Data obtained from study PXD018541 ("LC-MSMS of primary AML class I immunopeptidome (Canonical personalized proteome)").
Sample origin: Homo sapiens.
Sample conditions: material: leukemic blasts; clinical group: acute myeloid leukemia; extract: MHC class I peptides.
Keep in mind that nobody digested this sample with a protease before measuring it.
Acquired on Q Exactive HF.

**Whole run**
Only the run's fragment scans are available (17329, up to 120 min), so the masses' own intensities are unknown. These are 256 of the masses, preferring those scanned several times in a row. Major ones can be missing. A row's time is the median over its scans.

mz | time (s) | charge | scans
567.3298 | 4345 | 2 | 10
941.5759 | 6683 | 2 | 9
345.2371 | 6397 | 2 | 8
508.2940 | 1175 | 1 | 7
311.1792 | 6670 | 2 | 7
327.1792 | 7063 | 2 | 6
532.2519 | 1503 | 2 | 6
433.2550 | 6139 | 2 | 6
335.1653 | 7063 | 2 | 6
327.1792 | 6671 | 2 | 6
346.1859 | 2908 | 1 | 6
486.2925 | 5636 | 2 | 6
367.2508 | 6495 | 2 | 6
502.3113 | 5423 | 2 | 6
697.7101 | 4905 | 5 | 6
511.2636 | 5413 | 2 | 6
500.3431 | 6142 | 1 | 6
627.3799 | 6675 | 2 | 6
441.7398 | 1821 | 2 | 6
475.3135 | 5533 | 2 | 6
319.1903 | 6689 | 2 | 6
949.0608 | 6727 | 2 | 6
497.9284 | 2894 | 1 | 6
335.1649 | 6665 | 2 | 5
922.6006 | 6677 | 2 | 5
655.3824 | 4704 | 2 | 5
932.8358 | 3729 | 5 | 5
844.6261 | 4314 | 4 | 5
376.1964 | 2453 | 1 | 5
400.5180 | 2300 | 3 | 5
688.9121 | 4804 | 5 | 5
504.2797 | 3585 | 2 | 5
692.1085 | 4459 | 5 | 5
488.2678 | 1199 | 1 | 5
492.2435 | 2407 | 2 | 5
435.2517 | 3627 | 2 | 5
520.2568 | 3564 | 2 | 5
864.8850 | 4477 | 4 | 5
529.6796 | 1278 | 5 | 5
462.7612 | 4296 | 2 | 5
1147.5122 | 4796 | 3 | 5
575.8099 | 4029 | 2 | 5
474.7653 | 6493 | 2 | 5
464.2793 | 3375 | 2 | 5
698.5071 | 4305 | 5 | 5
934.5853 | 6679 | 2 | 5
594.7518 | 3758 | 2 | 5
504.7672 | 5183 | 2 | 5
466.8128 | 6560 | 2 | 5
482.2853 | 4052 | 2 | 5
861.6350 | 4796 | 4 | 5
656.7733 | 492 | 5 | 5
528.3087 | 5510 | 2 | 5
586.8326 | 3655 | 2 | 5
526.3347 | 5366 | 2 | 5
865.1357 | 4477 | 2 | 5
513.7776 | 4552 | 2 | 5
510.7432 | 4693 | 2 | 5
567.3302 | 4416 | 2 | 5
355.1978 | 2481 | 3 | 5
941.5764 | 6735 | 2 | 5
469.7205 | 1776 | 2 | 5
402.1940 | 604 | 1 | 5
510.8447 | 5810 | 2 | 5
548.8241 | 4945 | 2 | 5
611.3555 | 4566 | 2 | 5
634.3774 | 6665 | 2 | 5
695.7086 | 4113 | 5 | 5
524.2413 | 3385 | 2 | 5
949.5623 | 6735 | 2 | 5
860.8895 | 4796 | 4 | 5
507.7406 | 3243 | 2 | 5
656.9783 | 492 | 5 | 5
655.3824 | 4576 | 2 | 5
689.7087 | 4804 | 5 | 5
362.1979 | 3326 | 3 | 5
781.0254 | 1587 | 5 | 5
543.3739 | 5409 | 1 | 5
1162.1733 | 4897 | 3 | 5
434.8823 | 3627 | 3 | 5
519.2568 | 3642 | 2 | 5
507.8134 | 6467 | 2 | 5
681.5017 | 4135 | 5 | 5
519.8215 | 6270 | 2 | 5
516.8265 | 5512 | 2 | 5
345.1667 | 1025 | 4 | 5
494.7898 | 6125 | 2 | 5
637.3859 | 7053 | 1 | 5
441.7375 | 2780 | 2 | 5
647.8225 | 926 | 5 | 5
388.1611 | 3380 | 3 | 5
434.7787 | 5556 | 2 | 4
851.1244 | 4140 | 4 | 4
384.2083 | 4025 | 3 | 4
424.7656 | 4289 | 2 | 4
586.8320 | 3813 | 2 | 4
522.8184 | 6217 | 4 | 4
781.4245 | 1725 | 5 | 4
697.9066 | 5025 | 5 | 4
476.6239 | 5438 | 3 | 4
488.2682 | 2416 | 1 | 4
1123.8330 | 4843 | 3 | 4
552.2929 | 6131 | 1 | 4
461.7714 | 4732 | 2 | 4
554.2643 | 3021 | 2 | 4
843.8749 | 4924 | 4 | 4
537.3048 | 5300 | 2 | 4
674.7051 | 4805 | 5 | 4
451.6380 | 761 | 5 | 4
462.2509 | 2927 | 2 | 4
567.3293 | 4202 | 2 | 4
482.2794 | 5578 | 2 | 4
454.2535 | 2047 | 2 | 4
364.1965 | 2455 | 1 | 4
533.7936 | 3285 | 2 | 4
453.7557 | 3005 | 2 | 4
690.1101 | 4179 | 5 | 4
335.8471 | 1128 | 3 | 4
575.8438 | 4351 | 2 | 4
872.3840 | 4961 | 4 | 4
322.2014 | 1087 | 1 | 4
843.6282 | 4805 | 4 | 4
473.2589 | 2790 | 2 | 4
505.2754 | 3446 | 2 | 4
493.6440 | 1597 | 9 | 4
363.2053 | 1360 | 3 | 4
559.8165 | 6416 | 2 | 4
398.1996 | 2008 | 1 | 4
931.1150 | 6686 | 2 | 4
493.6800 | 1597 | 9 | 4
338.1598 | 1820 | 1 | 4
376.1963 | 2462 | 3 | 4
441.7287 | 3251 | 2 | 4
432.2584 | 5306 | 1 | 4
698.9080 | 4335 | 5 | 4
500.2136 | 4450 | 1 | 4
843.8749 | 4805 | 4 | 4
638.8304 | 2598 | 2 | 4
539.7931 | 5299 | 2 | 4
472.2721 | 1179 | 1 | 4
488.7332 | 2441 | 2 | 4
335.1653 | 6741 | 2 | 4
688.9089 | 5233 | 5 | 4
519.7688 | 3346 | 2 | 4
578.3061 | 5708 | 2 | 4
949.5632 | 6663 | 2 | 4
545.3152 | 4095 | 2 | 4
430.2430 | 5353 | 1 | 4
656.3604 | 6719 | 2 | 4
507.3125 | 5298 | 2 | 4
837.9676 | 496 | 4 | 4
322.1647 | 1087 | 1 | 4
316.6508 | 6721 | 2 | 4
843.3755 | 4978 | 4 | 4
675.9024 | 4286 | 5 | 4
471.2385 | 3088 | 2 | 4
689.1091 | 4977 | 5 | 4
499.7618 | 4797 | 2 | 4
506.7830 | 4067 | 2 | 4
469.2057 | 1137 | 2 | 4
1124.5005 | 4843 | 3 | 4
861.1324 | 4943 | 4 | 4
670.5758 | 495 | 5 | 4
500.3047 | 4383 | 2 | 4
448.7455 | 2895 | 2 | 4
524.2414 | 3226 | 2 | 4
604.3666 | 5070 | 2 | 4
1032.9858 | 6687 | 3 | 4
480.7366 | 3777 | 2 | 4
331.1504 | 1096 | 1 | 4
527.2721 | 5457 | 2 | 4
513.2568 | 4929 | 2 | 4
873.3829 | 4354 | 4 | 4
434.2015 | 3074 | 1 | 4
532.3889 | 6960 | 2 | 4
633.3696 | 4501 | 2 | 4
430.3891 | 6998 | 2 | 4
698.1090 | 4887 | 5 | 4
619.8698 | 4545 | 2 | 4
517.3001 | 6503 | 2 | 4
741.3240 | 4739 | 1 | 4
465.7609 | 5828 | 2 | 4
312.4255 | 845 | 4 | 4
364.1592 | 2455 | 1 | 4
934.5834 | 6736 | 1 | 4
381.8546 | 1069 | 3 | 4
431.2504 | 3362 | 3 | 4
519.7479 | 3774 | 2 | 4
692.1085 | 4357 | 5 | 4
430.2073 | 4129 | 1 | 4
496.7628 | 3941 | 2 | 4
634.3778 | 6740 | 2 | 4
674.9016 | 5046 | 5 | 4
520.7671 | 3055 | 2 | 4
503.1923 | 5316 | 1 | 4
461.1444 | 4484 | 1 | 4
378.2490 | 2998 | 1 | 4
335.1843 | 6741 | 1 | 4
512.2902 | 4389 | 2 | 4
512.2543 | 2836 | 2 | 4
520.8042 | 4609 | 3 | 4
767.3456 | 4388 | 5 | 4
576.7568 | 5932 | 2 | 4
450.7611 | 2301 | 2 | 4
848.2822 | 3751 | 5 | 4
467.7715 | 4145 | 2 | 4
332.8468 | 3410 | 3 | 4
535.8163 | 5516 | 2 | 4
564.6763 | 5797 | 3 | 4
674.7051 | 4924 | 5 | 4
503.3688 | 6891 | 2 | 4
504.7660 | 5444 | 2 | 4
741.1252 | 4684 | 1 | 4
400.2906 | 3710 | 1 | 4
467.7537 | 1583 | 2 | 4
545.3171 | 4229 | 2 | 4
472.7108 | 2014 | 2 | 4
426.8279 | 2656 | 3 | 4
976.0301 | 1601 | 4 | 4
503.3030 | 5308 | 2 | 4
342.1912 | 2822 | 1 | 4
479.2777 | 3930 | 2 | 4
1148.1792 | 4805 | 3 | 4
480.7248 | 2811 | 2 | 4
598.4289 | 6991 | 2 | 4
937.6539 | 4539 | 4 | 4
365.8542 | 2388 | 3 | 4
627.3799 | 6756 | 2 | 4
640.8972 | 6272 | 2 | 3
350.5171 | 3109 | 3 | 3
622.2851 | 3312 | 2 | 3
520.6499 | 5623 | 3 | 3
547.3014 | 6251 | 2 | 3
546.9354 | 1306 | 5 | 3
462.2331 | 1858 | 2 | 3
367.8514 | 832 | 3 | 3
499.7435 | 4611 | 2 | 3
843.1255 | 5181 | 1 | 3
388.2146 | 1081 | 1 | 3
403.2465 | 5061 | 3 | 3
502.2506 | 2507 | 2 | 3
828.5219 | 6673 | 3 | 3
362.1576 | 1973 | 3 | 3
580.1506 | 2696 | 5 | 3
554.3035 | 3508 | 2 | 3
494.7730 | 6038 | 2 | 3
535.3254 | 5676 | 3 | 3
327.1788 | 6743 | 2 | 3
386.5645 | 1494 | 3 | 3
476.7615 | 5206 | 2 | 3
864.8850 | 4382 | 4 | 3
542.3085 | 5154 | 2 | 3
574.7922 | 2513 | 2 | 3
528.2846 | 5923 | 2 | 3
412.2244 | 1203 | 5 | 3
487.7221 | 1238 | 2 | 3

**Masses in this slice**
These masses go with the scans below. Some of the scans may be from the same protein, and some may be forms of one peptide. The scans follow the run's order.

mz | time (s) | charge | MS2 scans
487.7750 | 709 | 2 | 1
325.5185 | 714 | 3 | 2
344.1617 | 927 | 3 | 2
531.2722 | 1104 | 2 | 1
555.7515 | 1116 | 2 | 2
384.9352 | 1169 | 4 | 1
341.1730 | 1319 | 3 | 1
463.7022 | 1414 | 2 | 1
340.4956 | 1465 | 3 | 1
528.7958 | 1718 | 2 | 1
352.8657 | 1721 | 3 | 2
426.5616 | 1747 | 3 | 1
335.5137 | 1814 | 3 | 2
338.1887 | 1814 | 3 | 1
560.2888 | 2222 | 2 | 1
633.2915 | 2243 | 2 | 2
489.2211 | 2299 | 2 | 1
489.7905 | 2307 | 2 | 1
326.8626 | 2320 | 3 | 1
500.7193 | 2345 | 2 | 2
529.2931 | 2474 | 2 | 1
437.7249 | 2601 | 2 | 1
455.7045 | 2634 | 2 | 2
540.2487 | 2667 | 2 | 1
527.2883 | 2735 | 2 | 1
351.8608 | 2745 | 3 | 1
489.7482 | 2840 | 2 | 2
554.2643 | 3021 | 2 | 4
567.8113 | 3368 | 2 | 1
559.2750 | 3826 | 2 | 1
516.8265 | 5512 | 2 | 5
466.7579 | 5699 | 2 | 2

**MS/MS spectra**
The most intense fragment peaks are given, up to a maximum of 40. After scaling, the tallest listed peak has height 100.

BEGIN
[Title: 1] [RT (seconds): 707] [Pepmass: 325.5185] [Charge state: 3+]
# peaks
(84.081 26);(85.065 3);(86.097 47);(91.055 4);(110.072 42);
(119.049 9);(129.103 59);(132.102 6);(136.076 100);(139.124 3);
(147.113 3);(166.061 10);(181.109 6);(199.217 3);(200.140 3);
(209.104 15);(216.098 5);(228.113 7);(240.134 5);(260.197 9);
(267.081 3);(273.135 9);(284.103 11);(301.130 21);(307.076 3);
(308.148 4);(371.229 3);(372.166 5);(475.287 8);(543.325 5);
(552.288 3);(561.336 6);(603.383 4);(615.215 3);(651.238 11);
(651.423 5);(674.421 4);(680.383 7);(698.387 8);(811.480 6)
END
Top hit: YHAKSQKL (99%)
Ions assigned: {"84.08": "imm K-17", "86.10": "imm L/I", "110.07": "imm H", "132.10": "y1", "136.08": "imm Y", "181.11": "int HA-28", "200.14": "int AK", "209.10": "int HA", "216.10": "int SQ", "260.20": "y2", "273.14": "a2", "301.13": "b2", "371.23": "y3-17", "372.17": "b3", "475.29": "y4", "603.38": "y5", "674.42": "y6", "811.48": "y7"}

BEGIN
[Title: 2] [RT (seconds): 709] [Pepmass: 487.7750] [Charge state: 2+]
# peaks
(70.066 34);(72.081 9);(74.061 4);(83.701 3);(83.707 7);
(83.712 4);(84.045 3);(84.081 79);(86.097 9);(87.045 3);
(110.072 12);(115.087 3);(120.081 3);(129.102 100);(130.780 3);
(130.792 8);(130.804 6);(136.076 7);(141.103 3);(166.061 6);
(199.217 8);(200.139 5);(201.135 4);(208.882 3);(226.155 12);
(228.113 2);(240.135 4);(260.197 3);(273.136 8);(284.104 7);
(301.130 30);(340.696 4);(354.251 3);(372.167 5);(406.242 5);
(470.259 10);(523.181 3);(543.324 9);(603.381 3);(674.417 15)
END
Same neutral mass as scan 1, at another charge and at about the same time. The peaks in common include scan 1's b2, b3, y2, y5 and y6.
Top hit: YHAKSQKL (98%)
Ions assigned: {"84.05": "imm Q-17", "84.08": "imm K-17", "86.10": "imm L/I", "110.07": "imm H", "136.08": "imm Y", "260.20": "y2", "273.14": "a2", "301.13": "b2", "372.17": "b3", "406.24": "y7(2+)", "603.38": "y5", "674.42": "y6"}

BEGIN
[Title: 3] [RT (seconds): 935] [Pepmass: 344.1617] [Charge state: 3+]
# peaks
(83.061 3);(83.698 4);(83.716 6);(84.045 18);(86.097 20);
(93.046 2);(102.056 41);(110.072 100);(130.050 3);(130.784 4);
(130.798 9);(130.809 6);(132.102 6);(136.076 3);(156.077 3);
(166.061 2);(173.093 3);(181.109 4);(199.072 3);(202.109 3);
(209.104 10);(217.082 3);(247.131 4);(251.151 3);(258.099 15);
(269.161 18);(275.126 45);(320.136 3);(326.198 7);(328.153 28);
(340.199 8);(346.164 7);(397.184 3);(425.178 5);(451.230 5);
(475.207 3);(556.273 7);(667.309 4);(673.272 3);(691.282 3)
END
Top hit: HHAESEAHL (99%)
Ions assigned: {"84.05": "imm E-18", "86.10": "imm L/I", "102.06": "imm E", "110.07": "imm H", "132.10": "y1", "181.11": "int HA-28", "199.07": "int ES-18", "209.10": "int HA", "217.08": "int ES", "247.13": "a2", "251.15": "y2-18", "269.16": "y2", "275.13": "b2", "328.15": "b3-18", "340.20": "y3", "346.16": "b3", "425.18": "int HAES", "451.23": "y4-18", "475.21": "b4", "556.27": "y5", "667.31": "y6-18", "673.27": "b6-18", "691.28": "b6"}

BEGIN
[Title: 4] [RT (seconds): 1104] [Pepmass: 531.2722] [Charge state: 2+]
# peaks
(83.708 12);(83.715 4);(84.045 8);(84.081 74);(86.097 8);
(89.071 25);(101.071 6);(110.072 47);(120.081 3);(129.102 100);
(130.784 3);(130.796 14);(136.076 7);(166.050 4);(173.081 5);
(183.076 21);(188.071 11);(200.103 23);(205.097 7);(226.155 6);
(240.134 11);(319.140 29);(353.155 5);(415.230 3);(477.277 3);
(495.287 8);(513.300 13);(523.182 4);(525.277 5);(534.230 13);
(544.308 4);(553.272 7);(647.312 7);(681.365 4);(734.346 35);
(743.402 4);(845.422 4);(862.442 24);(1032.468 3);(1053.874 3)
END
Top hit: AQKSISQHY (99%)
Ions assigned: {"84.05": "imm Q-17", "84.08": "imm K-17", "86.10": "imm L/I", "101.07": "imm Q", "110.07": "imm H", "136.08": "imm Y", "183.08": "b2-17", "200.10": "b2", "319.14": "y2", "353.16": "int SQH", "415.23": "b4", "534.23": "y4", "647.31": "y5", "734.35": "y6", "743.40": "b7", "845.42": "y7-17", "862.44": "y7"}

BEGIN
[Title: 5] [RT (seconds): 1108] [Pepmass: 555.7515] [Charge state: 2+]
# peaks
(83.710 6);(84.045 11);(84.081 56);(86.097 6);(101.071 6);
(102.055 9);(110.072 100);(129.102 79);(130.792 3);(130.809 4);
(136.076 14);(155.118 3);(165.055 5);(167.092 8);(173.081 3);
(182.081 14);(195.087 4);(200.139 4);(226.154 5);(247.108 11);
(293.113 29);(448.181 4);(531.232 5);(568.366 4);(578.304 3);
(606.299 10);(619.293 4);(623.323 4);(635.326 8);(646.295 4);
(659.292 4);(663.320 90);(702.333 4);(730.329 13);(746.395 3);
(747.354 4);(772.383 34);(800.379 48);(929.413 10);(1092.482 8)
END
Top hit: RGQYTGHEY (99%)
Ions assigned: {"84.05": "imm E-18", "101.07": "imm Q", "102.06": "imm E", "110.07": "imm H", "136.08": "imm Y", "167.09": "int GH-28", "182.08": "y1", "195.09": "int GH", "293.11": "y2-18", "448.18": "y3", "578.30": "a5", "606.30": "b5", "635.33": "a6", "646.30": "b6-17", "663.32": "b6", "772.38": "a7", "800.38": "b7", "929.41": "b8"}

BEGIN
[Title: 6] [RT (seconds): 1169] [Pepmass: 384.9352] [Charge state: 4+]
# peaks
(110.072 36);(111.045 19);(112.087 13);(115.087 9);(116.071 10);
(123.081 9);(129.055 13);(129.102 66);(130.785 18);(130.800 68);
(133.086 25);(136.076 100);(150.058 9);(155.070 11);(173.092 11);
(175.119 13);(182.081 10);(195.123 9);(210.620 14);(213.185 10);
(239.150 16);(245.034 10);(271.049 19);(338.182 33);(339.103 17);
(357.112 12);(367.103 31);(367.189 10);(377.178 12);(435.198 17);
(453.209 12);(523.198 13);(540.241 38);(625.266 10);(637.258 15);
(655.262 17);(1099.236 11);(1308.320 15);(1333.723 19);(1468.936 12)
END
Top hit: KYRDRYDSDRY (99%)
Ions assigned: {"112.09": "imm R-17", "136.08": "imm Y", "182.08": "y1", "338.18": "y2", "435.20": "y3-18", "453.21": "y3", "540.24": "y4", "637.26": "y5-18", "655.26": "y5"}

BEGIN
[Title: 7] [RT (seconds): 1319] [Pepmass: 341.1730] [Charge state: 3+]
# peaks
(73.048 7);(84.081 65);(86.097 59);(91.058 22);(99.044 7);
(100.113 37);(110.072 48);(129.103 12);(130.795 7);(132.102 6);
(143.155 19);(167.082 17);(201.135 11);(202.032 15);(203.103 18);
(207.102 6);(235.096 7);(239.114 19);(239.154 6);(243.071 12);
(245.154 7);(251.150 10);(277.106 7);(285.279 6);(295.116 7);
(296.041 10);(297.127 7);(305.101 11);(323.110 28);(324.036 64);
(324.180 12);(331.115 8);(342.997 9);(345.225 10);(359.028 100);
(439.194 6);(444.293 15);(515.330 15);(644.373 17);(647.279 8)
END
Top hit: THAEVHQSL (90%)
Ions assigned: {"86.10": "imm L/I", "110.07": "imm H", "132.10": "y1", "239.11": "b2", "439.19": "b4"}

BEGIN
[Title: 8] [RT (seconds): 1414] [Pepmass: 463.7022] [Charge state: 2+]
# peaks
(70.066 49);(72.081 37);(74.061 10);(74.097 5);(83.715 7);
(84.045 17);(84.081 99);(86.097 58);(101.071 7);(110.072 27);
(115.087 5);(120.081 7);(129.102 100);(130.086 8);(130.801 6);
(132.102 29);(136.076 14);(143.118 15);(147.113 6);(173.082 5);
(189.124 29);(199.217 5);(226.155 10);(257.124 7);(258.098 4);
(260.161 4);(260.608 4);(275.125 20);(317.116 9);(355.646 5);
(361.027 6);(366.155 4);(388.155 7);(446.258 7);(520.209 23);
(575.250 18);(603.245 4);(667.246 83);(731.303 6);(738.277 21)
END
Top hit: HHMGGM[+15.9949]AGL (98%)
Ions assigned: {"86.10": "imm L/I", "110.07": "imm H", "132.10": "y1", "189.12": "y2", "260.16": "y3", "260.61": "b5(2+)", "275.13": "b2", "388.16": "b3-18", "520.21": "b5", "603.25": "b6-64", "667.25": "b6", "731.30": "b8-64", "738.28": "b7"}

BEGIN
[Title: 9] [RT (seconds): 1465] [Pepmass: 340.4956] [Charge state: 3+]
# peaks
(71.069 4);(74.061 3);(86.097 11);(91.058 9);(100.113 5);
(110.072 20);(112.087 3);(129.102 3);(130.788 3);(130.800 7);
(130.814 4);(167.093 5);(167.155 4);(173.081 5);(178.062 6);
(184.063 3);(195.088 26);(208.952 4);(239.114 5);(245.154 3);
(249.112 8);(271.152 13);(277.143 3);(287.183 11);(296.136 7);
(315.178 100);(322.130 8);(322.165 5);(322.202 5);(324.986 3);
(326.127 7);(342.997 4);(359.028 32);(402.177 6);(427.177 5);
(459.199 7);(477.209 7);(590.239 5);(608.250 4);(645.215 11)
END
Top hit: RTGPMGHTY (90%)
Ions assigned: {"74.06": "imm T", "110.07": "imm H", "112.09": "imm R-17", "167.09": "int GH-28", "195.09": "int GH", "239.11": "int HT", "287.18": "a3", "296.14": "int GHT", "315.18": "b3", "326.13": "int MGH", "402.18": "y3-18", "427.18": "int MGHT", "459.20": "y4-18", "477.21": "y4", "590.24": "y5-18", "608.25": "y5"}

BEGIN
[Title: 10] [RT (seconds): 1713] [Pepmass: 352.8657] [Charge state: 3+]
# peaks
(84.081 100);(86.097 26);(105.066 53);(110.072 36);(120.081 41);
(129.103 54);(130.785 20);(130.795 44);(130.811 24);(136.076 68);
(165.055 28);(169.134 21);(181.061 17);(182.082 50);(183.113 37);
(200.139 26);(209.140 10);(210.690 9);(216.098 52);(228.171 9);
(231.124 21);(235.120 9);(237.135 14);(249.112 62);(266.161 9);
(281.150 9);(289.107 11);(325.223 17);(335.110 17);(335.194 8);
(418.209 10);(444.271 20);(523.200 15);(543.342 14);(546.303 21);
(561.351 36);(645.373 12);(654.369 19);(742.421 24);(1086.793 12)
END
Top hit: SQVPVKHVY (99%)
Ions assigned: {"84.08": "imm K-17", "110.07": "imm H", "136.08": "imm Y", "182.08": "y1", "216.10": "b2", "281.15": "y2", "325.22": "int PVK", "418.21": "y3", "546.30": "y4", "561.35": "int PVKHV", "645.37": "y5", "742.42": "y6"}

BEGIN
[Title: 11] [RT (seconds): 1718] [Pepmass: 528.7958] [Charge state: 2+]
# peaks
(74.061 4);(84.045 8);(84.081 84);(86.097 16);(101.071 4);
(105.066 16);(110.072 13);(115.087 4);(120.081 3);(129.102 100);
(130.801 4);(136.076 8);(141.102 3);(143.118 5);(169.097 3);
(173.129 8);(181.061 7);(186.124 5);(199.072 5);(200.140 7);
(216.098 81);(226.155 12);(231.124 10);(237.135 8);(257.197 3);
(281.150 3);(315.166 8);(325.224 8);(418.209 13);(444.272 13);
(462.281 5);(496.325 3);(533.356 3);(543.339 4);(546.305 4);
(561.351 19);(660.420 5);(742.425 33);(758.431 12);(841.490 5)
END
The same neutral mass as scan 10, in a different charge state and at about the same time. The peaks in common include scan 10's b2, y2, y3, y4 and y6.
Top hit: SQVPVKHVY (99%)
Ions assigned: {"84.05": "imm Q-17", "84.08": "imm K-17", "101.07": "imm Q", "110.07": "imm H", "136.08": "imm Y", "199.07": "b2-17", "216.10": "b2", "281.15": "y2", "315.17": "b3", "325.22": "int PVK", "418.21": "y3", "462.28": "int PVKH", "546.31": "y4", "561.35": "int PVKHV", "742.43": "y6", "758.43": "b7-18", "841.49": "y7"}

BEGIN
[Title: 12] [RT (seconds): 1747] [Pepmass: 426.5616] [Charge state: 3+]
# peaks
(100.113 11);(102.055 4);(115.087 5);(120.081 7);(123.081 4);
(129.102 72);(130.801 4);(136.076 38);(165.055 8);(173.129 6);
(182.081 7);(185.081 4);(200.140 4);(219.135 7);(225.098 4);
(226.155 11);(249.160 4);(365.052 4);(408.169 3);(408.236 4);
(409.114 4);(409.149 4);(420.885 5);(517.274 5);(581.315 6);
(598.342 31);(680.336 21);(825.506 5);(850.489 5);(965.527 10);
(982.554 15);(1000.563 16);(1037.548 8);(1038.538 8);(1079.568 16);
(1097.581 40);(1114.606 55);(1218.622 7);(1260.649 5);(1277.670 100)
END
Top hit: RVRADLRDNY (90%)
Ions assigned: {"120.08": "b2-17(2+)", "136.08": "imm Y", "182.08": "y1", "420.89": "precursor-17(3+)", "581.32": "b5-17", "598.34": "b5", "680.34": "y5", "850.49": "b7-17", "965.53": "b8-17", "982.55": "b8", "1079.57": "b9-17", "1277.67": "precursor"}

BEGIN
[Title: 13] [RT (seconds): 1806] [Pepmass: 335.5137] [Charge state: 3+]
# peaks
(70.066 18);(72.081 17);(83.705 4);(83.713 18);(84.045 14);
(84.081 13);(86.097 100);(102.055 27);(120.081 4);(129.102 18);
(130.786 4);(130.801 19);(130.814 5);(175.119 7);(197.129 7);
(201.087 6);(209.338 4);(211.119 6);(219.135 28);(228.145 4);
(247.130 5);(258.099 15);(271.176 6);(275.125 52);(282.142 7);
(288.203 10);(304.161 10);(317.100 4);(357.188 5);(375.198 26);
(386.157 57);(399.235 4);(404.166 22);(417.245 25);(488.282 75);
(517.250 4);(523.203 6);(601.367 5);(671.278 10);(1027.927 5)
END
Top hit: HHELAERL (99%)
Ions assigned: {"84.05": "imm E-18", "86.10": "imm L/I", "102.06": "imm E", "201.09": "int AE", "247.13": "a2", "271.18": "y2-17", "275.13": "b2", "288.20": "y2", "357.19": "int AER", "386.16": "b3-18", "399.24": "y3-18", "404.17": "b3", "417.25": "y3", "488.28": "y4", "517.25": "b4", "601.37": "y5"}

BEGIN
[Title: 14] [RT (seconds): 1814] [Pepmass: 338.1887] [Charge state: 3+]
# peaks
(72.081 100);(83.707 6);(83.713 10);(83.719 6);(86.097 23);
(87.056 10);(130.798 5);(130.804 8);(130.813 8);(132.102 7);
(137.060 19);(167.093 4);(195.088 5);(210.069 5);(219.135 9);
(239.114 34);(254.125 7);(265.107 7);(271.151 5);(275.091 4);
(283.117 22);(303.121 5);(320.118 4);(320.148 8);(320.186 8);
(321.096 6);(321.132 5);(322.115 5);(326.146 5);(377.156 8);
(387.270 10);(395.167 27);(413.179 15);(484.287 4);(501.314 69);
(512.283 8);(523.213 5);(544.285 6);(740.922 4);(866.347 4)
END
Top hit: THSSVNRVL (99%)
Ions assigned: {"72.08": "imm V", "86.10": "imm L/I", "87.06": "imm N", "132.10": "y1", "239.11": "b2", "271.15": "int NR", "326.15": "b3", "387.27": "y3", "395.17": "b4-18", "413.18": "b4", "484.29": "y4-17", "501.31": "y4"}

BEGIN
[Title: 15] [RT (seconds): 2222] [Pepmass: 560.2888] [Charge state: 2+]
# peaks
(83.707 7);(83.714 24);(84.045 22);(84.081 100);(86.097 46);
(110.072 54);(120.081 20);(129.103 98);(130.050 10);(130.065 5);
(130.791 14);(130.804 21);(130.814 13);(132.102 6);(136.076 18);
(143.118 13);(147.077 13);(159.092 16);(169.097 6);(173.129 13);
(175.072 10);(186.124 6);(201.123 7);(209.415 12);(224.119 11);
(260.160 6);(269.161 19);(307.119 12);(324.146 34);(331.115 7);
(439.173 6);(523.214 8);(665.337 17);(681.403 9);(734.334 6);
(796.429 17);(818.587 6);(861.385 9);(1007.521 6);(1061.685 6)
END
Top hit: WHDGKQVHL (99%)
Ions assigned: {"84.05": "imm Q-17", "84.08": "imm K-17", "86.10": "imm L/I", "110.07": "imm H", "132.10": "y1", "159.09": "imm W", "269.16": "y2", "324.15": "b2", "439.17": "b3", "681.40": "y6", "734.33": "b6-18", "796.43": "y7"}

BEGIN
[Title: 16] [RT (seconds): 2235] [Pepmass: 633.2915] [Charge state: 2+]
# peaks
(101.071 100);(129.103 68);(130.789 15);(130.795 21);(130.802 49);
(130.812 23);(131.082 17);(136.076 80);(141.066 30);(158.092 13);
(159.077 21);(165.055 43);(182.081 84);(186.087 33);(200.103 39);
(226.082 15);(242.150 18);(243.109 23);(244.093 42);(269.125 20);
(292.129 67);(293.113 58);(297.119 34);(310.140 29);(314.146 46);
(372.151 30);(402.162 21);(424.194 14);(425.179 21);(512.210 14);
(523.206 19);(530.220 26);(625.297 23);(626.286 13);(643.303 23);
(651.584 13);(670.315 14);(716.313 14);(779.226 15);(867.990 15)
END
Top hit: GTQDQIQNAQY (99%)
Ions assigned: {"101.07": "imm Q", "131.08": "a2", "136.08": "imm Y", "141.07": "b2-18", "159.08": "b2", "182.08": "y1", "269.13": "b3-18", "292.13": "y2-18", "293.11": "y2-17", "310.14": "y2", "314.15": "int QNA", "372.15": "int QDQ", "402.16": "b4", "512.21": "b5-18", "530.22": "b5", "625.30": "b6-18", "643.30": "b6"}

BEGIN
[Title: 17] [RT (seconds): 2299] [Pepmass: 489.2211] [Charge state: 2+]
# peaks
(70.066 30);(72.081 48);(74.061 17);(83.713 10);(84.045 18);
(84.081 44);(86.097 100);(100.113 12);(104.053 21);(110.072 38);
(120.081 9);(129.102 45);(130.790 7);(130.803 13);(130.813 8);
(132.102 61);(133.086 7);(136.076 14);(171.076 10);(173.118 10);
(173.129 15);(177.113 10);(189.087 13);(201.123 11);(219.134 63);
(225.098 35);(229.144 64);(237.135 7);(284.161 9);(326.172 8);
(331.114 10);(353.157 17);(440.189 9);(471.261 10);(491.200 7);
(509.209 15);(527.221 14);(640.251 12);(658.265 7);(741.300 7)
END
Top hit: SHQSSMTSL (99%)
Ions assigned: {"74.06": "imm T", "84.05": "imm Q-17", "86.10": "imm L/I", "104.05": "imm M", "110.07": "imm H", "132.10": "y1", "171.08": "int TS-18", "189.09": "int TS", "201.12": "y2-18", "219.13": "y2", "225.10": "b2", "353.16": "b3", "440.19": "b4", "509.21": "b5-18", "527.22": "b5", "640.25": "b6-18", "658.27": "b6", "741.30": "b7-18"}

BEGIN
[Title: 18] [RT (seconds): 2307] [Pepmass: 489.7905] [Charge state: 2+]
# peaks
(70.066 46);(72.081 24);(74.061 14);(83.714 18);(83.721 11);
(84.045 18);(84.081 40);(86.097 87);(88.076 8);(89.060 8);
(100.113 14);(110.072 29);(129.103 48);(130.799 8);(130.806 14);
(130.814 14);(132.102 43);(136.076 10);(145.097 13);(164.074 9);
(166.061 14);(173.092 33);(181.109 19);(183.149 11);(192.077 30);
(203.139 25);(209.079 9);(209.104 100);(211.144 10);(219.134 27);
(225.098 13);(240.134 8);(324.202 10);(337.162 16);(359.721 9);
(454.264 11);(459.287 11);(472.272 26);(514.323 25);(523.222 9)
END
Top hit: AHQKPITAL (99%)
Ions assigned: {"70.07": "imm P", "74.06": "imm T", "84.05": "imm Q-17", "84.08": "imm K-17", "86.10": "imm L/I", "110.07": "imm H", "132.10": "y1", "145.10": "int TA-28", "173.09": "int TA", "181.11": "a2", "183.15": "int PI-28", "203.14": "y2", "209.10": "b2", "211.14": "int PI", "337.16": "b3", "514.32": "y5"}

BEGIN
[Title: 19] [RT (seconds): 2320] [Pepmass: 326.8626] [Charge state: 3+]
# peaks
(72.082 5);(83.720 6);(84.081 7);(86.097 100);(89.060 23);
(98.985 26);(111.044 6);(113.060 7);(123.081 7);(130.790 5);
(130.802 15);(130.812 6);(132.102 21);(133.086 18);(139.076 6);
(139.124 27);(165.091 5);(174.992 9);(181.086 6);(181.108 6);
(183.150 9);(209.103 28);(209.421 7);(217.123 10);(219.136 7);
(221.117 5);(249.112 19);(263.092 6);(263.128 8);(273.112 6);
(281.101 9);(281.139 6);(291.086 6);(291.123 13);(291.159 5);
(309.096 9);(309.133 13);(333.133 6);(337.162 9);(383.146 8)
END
The same neutral mass as scan 18, in a different charge state and at about the same time. Recurring here: scan 18's b2, b3 and y1.
Top hit: AHQKPITAL (90%)
Ions assigned: {"84.08": "imm K-17", "86.10": "imm L/I", "132.10": "y1", "181.11": "a2", "209.10": "b2", "337.16": "b3"}

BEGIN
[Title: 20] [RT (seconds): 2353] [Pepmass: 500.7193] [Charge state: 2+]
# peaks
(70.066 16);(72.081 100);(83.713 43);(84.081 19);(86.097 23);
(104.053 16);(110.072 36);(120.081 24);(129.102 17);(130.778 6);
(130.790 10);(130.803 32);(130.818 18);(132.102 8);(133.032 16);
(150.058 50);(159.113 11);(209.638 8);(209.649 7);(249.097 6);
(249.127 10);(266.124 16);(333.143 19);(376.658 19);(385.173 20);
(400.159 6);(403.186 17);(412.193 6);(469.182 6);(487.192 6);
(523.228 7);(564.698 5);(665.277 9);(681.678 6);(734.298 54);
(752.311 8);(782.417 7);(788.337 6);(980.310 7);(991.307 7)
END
Top hit: HQHFDSVM (99%)
Ions assigned: {"72.08": "imm V", "104.05": "imm M", "110.07": "imm H", "120.08": "imm F", "150.06": "y1", "249.10": "b2-17", "249.13": "y2", "266.12": "b2", "333.14": "b5(2+)", "376.66": "b6(2+)", "385.17": "b3-18", "400.16": "int HFD", "403.19": "b3", "487.19": "int HFDS", "665.28": "b5", "734.30": "b6-18", "752.31": "b6"}

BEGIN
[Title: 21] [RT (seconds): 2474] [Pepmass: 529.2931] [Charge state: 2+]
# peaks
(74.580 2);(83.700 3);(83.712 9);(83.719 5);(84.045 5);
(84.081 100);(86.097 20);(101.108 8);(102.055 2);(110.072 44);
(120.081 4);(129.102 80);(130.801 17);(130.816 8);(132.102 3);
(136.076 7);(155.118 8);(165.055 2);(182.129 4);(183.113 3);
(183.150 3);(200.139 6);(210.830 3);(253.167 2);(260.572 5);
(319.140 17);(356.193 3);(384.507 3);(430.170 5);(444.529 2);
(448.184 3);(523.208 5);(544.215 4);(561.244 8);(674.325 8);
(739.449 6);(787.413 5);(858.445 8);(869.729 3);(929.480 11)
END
Top hit: KAALLNQHY (99%)
Ions assigned: {"84.05": "imm Q-17", "84.08": "imm K-17", "86.10": "imm L/I", "101.11": "a1", "110.07": "imm H", "136.08": "imm Y", "182.13": "b2-18", "183.11": "b2-17", "200.14": "b2", "253.17": "b3-18", "319.14": "y2", "356.19": "int LNQ", "430.17": "y3-17", "544.22": "y4-17", "561.24": "y4", "674.33": "y5", "739.45": "b7", "787.41": "y6", "858.45": "y7", "929.48": "y8"}

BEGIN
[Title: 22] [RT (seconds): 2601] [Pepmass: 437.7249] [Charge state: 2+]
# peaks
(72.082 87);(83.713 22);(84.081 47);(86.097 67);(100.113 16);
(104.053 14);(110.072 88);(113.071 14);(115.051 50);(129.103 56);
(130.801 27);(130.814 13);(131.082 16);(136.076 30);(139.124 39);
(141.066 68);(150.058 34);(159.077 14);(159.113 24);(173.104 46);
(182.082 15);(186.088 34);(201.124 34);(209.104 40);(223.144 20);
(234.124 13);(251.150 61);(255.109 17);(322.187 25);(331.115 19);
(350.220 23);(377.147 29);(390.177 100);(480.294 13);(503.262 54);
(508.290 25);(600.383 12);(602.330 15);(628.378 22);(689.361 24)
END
Top hit: GGASVIHAY (99%)
Ions assigned: {"72.08": "imm V", "86.10": "imm L/I", "110.07": "imm H", "115.05": "b2", "131.08": "int AS-28", "136.08": "imm Y", "141.07": "int AS-18", "159.08": "int AS", "182.08": "y1", "186.09": "b3", "209.10": "int HA", "251.15": "int IH", "255.11": "b4-18", "322.19": "int IHA", "350.22": "int VIH", "390.18": "y3", "503.26": "y4", "602.33": "y5", "689.36": "y6"}

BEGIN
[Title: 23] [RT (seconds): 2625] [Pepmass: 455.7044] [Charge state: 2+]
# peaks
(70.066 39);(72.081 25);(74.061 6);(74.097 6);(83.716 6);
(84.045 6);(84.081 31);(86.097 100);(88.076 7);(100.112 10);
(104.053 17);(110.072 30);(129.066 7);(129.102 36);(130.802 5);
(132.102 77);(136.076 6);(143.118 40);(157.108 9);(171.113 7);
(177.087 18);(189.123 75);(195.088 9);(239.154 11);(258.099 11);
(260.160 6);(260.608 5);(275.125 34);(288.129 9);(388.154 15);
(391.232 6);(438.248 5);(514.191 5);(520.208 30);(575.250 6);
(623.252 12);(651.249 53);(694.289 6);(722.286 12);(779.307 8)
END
Compared with scan 8, this peptide measures about 16.00 Da lighter. Shared peaks include scan 8's b2, b5, b5(2+), y1, y2 and y3. Shifted by that mass: scan 8's b6 to 651.25, b7 to 722.29.
Top hit: HHMGGMAGL (99%)
Ions assigned: {"86.10": "imm L/I", "104.05": "imm M", "110.07": "imm H", "129.07": "int AG", "132.10": "y1", "171.11": "y2-18", "189.12": "y2", "260.16": "y3", "260.61": "b5(2+)", "275.13": "b2", "388.15": "b3-18", "520.21": "b5", "623.25": "a6", "651.25": "b6", "694.29": "a7", "722.29": "b7", "779.31": "b8"}

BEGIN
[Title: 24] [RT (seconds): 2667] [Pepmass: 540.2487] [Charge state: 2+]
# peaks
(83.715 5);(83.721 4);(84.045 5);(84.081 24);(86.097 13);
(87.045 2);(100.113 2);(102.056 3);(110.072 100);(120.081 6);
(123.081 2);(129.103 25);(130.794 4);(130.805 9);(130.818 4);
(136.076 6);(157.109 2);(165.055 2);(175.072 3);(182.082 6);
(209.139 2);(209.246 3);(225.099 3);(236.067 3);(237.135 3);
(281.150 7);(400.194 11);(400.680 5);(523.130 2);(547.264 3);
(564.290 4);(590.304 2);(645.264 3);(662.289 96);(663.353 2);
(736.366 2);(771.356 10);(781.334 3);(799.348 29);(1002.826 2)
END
Top hit: RGADFDHVY (99%)
Ions assigned: {"110.07": "imm H", "120.08": "imm F", "136.08": "imm Y", "182.08": "y1", "209.14": "int HV-28", "237.14": "int HV", "281.15": "y2", "400.19": "b4", "547.26": "b5", "645.26": "b6-17", "662.29": "b6", "771.36": "a7", "781.33": "b7-18", "799.35": "b7"}

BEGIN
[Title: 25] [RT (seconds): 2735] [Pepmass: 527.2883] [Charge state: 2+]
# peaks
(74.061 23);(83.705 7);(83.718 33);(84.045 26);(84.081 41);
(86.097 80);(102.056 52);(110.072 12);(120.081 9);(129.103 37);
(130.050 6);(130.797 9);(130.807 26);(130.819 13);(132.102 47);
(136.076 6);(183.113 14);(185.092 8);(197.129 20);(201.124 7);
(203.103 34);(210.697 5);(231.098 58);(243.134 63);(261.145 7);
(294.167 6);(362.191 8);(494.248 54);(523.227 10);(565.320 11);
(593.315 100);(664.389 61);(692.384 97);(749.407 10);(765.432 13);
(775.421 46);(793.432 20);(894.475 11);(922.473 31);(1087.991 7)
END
Top hit: RHAEVVTEL (99%)
Ions assigned: {"74.06": "imm T", "84.05": "imm E-18", "86.10": "imm L/I", "102.06": "imm E", "110.07": "imm H", "132.10": "y1", "183.11": "int VT-18", "201.12": "int VT", "203.10": "int TE-28", "231.10": "int TE", "243.13": "y2-18", "261.15": "y2", "294.17": "b2", "362.19": "y3", "494.25": "b4", "565.32": "a5", "593.32": "b5", "664.39": "a6", "692.38": "b6", "775.42": "b7-18", "793.43": "b7", "894.48": "a8", "922.47": "b8"}

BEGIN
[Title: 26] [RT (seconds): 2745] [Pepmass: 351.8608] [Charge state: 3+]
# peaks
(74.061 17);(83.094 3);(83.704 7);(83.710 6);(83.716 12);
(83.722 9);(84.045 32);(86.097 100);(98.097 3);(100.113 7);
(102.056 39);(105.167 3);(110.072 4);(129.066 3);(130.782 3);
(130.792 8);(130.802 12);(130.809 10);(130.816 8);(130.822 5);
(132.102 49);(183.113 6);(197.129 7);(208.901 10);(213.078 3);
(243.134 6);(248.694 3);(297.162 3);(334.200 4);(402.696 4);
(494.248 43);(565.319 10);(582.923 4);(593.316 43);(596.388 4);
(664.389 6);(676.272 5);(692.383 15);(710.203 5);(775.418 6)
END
Same neutral mass as scan 25, in a different charge state and at about the same time. Shared peaks include scan 25's b4, b5, b6 and y1.
Top hit: RHAEVVTEL (98%)
Ions assigned: {"74.06": "imm T", "84.05": "imm E-18", "86.10": "imm L/I", "102.06": "imm E", "110.07": "imm H", "132.10": "y1", "243.13": "y2-18", "297.16": "b5(2+)", "494.25": "b4", "565.32": "a5", "593.32": "b5", "664.39": "a6", "692.38": "b6", "775.42": "b7-18"}

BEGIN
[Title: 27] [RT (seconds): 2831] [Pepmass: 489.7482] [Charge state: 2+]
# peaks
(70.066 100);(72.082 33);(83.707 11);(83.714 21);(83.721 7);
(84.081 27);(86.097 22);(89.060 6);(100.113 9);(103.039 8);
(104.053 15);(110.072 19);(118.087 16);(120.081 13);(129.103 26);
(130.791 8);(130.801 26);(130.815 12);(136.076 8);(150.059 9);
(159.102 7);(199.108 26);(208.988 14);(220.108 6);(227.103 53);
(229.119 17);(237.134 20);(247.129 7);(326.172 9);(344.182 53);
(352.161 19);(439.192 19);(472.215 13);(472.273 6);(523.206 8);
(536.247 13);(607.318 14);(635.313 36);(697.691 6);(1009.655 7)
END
Top hit: VHDSPVPEV (99%)
Ions assigned: {"70.07": "imm P", "72.08": "imm V", "110.07": "imm H", "118.09": "y1", "199.11": "int PE-28", "227.10": "int PE", "229.12": "y2-18", "237.13": "b2", "247.13": "y2", "326.17": "y3-18", "344.18": "y3", "352.16": "b3", "439.19": "b4", "536.25": "b5", "607.32": "a6", "635.31": "b6"}

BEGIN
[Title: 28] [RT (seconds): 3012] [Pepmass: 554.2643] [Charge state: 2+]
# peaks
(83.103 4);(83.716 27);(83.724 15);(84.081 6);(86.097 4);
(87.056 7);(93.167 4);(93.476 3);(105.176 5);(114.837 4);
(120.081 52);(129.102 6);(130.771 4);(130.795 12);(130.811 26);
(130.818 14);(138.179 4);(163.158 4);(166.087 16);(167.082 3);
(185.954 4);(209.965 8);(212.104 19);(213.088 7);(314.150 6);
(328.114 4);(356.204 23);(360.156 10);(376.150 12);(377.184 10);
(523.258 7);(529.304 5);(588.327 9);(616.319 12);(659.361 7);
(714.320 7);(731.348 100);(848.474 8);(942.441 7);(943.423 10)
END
Top hit: RAQPYDPNF (95%)
Ions assigned: {"87.06": "imm N", "120.08": "imm F", "166.09": "y1", "212.10": "int PN", "213.09": "int DP", "356.20": "b3", "360.16": "y3-17", "376.15": "int PYD", "377.18": "y3", "588.33": "a5", "616.32": "b5", "714.32": "b6-17", "731.35": "b6", "942.44": "b8"}

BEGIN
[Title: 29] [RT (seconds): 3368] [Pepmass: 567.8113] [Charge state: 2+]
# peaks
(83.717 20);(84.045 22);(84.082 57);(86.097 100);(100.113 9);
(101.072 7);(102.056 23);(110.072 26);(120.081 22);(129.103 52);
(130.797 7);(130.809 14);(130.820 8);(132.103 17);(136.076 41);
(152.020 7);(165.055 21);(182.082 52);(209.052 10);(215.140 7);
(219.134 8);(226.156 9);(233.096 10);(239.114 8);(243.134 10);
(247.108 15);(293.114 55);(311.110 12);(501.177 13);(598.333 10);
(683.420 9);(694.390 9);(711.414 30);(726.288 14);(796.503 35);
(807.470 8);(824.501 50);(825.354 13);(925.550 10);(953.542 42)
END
Top hit: KSRPELLEY (99%)
Ions assigned: {"84.05": "imm E-18", "84.08": "imm K-17", "86.10": "imm L/I", "102.06": "imm E", "136.08": "imm Y", "182.08": "y1", "215.14": "int EL-28", "243.13": "int EL", "293.11": "y2-18", "598.33": "b5", "683.42": "a6", "694.39": "b6-17", "711.41": "b6", "796.50": "a7", "807.47": "b7-17", "824.50": "b7", "925.55": "a8", "953.54": "b8"}

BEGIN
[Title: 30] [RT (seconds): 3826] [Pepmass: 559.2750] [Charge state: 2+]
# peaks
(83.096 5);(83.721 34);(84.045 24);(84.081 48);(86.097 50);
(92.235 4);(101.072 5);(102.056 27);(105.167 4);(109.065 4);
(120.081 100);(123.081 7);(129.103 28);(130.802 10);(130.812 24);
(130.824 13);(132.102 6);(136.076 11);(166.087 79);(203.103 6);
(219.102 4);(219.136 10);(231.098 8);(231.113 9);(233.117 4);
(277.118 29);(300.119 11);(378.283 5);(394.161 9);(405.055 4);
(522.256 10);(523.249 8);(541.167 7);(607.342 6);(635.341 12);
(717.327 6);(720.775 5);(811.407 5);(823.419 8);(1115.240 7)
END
Top hit: KTEYISTEF (99%)
Ions assigned: {"84.05": "imm E-18", "84.08": "imm K-17", "86.10": "imm L/I", "102.06": "imm E", "120.08": "imm F", "136.08": "imm Y", "166.09": "y1", "203.10": "int TE-28", "231.10": "int TE", "277.12": "y2-18", "394.16": "int TEY", "522.26": "b4", "607.34": "a5", "635.34": "b5", "823.42": "b7"}

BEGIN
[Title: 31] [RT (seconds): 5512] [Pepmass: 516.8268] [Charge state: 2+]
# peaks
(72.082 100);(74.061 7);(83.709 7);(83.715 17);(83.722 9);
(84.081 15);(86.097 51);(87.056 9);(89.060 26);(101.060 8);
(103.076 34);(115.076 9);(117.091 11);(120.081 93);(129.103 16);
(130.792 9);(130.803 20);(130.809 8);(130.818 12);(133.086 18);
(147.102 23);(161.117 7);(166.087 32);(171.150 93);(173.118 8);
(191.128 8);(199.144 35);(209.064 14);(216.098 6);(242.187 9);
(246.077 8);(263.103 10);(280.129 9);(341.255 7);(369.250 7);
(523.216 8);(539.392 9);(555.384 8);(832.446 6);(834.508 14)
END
Top hit: VVLKVLTNF (95%)
Ions assigned: {"72.08": "imm V", "74.06": "imm T", "84.08": "imm K-17", "86.10": "imm L/I", "87.06": "imm N", "120.08": "imm F", "166.09": "y1", "171.15": "a2", "199.14": "b2", "216.10": "int TN", "242.19": "int LK", "263.10": "y2-17", "280.13": "y2", "341.26": "int VLK", "539.39": "b5", "834.51": "y7"}

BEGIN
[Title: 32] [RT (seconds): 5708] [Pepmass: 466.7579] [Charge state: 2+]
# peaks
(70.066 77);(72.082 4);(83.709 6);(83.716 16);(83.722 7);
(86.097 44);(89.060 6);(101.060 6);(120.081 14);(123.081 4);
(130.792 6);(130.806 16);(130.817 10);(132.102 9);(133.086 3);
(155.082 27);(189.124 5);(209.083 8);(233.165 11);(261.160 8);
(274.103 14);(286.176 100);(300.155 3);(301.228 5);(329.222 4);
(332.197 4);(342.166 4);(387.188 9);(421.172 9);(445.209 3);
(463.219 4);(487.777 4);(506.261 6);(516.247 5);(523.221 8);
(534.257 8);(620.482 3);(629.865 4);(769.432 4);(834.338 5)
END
Top hit: FLSDAIPGL (98%)
Ions assigned: {"70.07": "imm P", "86.10": "imm L/I", "120.08": "imm F", "132.10": "y1", "155.08": "int PG", "189.12": "y2", "233.17": "a2", "261.16": "b2", "274.10": "int SDA", "286.18": "y3", "300.16": "int DAI", "387.19": "int LSDA", "445.21": "b4-18", "463.22": "b4", "506.26": "a5", "516.25": "b5-18", "534.26": "b5"}

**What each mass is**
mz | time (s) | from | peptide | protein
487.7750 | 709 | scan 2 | YHAKSQKL | IQGAP2
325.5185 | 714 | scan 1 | YHAKSQKL | IQGAP2
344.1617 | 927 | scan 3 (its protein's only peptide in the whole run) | HHAESEAHL | GABPA (rests on one peptide)
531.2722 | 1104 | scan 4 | AQKSISQHY | PAF1
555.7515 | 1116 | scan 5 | RGQYTGHEY | AKNA
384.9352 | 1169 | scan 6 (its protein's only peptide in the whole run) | KYRDRYDSDRY | EIF4B (rests on one peptide)
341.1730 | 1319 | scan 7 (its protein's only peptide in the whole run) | THAEVHQSL | HEATR5A (rests on one peptide)
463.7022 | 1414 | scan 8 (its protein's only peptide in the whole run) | HHMGGM[+15.9949]AGL | SRP54 (rests on one peptide)
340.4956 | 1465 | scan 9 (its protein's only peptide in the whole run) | RTGPMGHTY | RBM6 (rests on one peptide)
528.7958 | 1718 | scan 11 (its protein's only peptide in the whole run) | SQVPVKHVY | KCTD5 (rests on one peptide)
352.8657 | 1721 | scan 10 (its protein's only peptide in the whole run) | SQVPVKHVY | KCTD5 (rests on one peptide)
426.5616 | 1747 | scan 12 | RVRADLRDNY | EPRS1
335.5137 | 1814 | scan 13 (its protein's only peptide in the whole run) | HHELAERL | GIT1 (or a close relative) (rests on one peptide)
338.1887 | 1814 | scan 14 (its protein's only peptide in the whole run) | THSSVNRVL | AMBRA1 (rests on one peptide)
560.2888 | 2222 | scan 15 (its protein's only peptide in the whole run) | WHDGKQVHL | CLPTM1L (rests on one peptide)
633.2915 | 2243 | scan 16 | GTQDQIQNAQY | HNRNPK
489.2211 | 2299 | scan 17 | SHQSSMTSL | AKNA
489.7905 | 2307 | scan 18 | AHQKPITAL | SCAP
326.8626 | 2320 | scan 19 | AHQKPITAL | SCAP
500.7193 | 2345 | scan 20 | HQHFDSVM | MOB1A
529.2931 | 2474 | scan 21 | KAALLNQHY | EPRS1
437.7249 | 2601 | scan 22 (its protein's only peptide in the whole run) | GGASVIHAY | RSBN1L (rests on one peptide)
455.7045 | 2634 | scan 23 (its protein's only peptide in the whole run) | HHMGGMAGL | SRP54 (rests on one peptide)
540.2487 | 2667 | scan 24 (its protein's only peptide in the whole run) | RGADFDHVY | SIDT1 (rests on one peptide)
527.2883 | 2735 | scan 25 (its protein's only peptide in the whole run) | RHAEVVTEL | RHPN1 (rests on one peptide)
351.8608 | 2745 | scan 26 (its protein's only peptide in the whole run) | RHAEVVTEL | RHPN1 (rests on one peptide)
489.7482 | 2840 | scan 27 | VHDSPVPEV | SCAP
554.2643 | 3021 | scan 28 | RAQPYDPNF | HNRNPK
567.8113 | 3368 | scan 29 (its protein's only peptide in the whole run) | KSRPELLEY | TRIM25 (rests on one peptide)
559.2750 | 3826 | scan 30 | KTEYISTEF | PAF1
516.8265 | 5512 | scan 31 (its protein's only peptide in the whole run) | VVLKVLTNF | ARPC5L (rests on one peptide)
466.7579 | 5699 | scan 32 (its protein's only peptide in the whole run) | FLSDAIPGL | TBC1D15 (rests on one peptide)

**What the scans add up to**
- Scans 4 and 30: 2 peptides of RNA polymerase II-associated factor 1 homolog (PAF1, Q8N7H5). These scans cover residues 133-141 and 186-194 of its 531 residues.
- Scans 5 and 17: 2 peptides of Microtubule organization protein AKNA (AKNA, Q7Z591). These scans cover residues 882-890 and 1216-1224 of its 1439 residues.
- Scans 12 and 21: 2 peptides of Bifunctional glutamate/proline--tRNA ligase (EPRS1, P07814). These scans cover residues 216-224 and 1340-1349 of its 1512 residues.
- Scans 16 and 28: 2 peptides of Heterogeneous nuclear ribonucleoprotein K (HNRNPK, P61978). These scans cover residues 221-229 and 439-449 of its 463 residues.
- Scans 18, 19 and 27: 2 peptides of Sterol regulatory element-binding protein cleavage-activating protein (SCAP, Q12770). These scans cover residues 607-615 and 1077-1085 of its 1279 residues.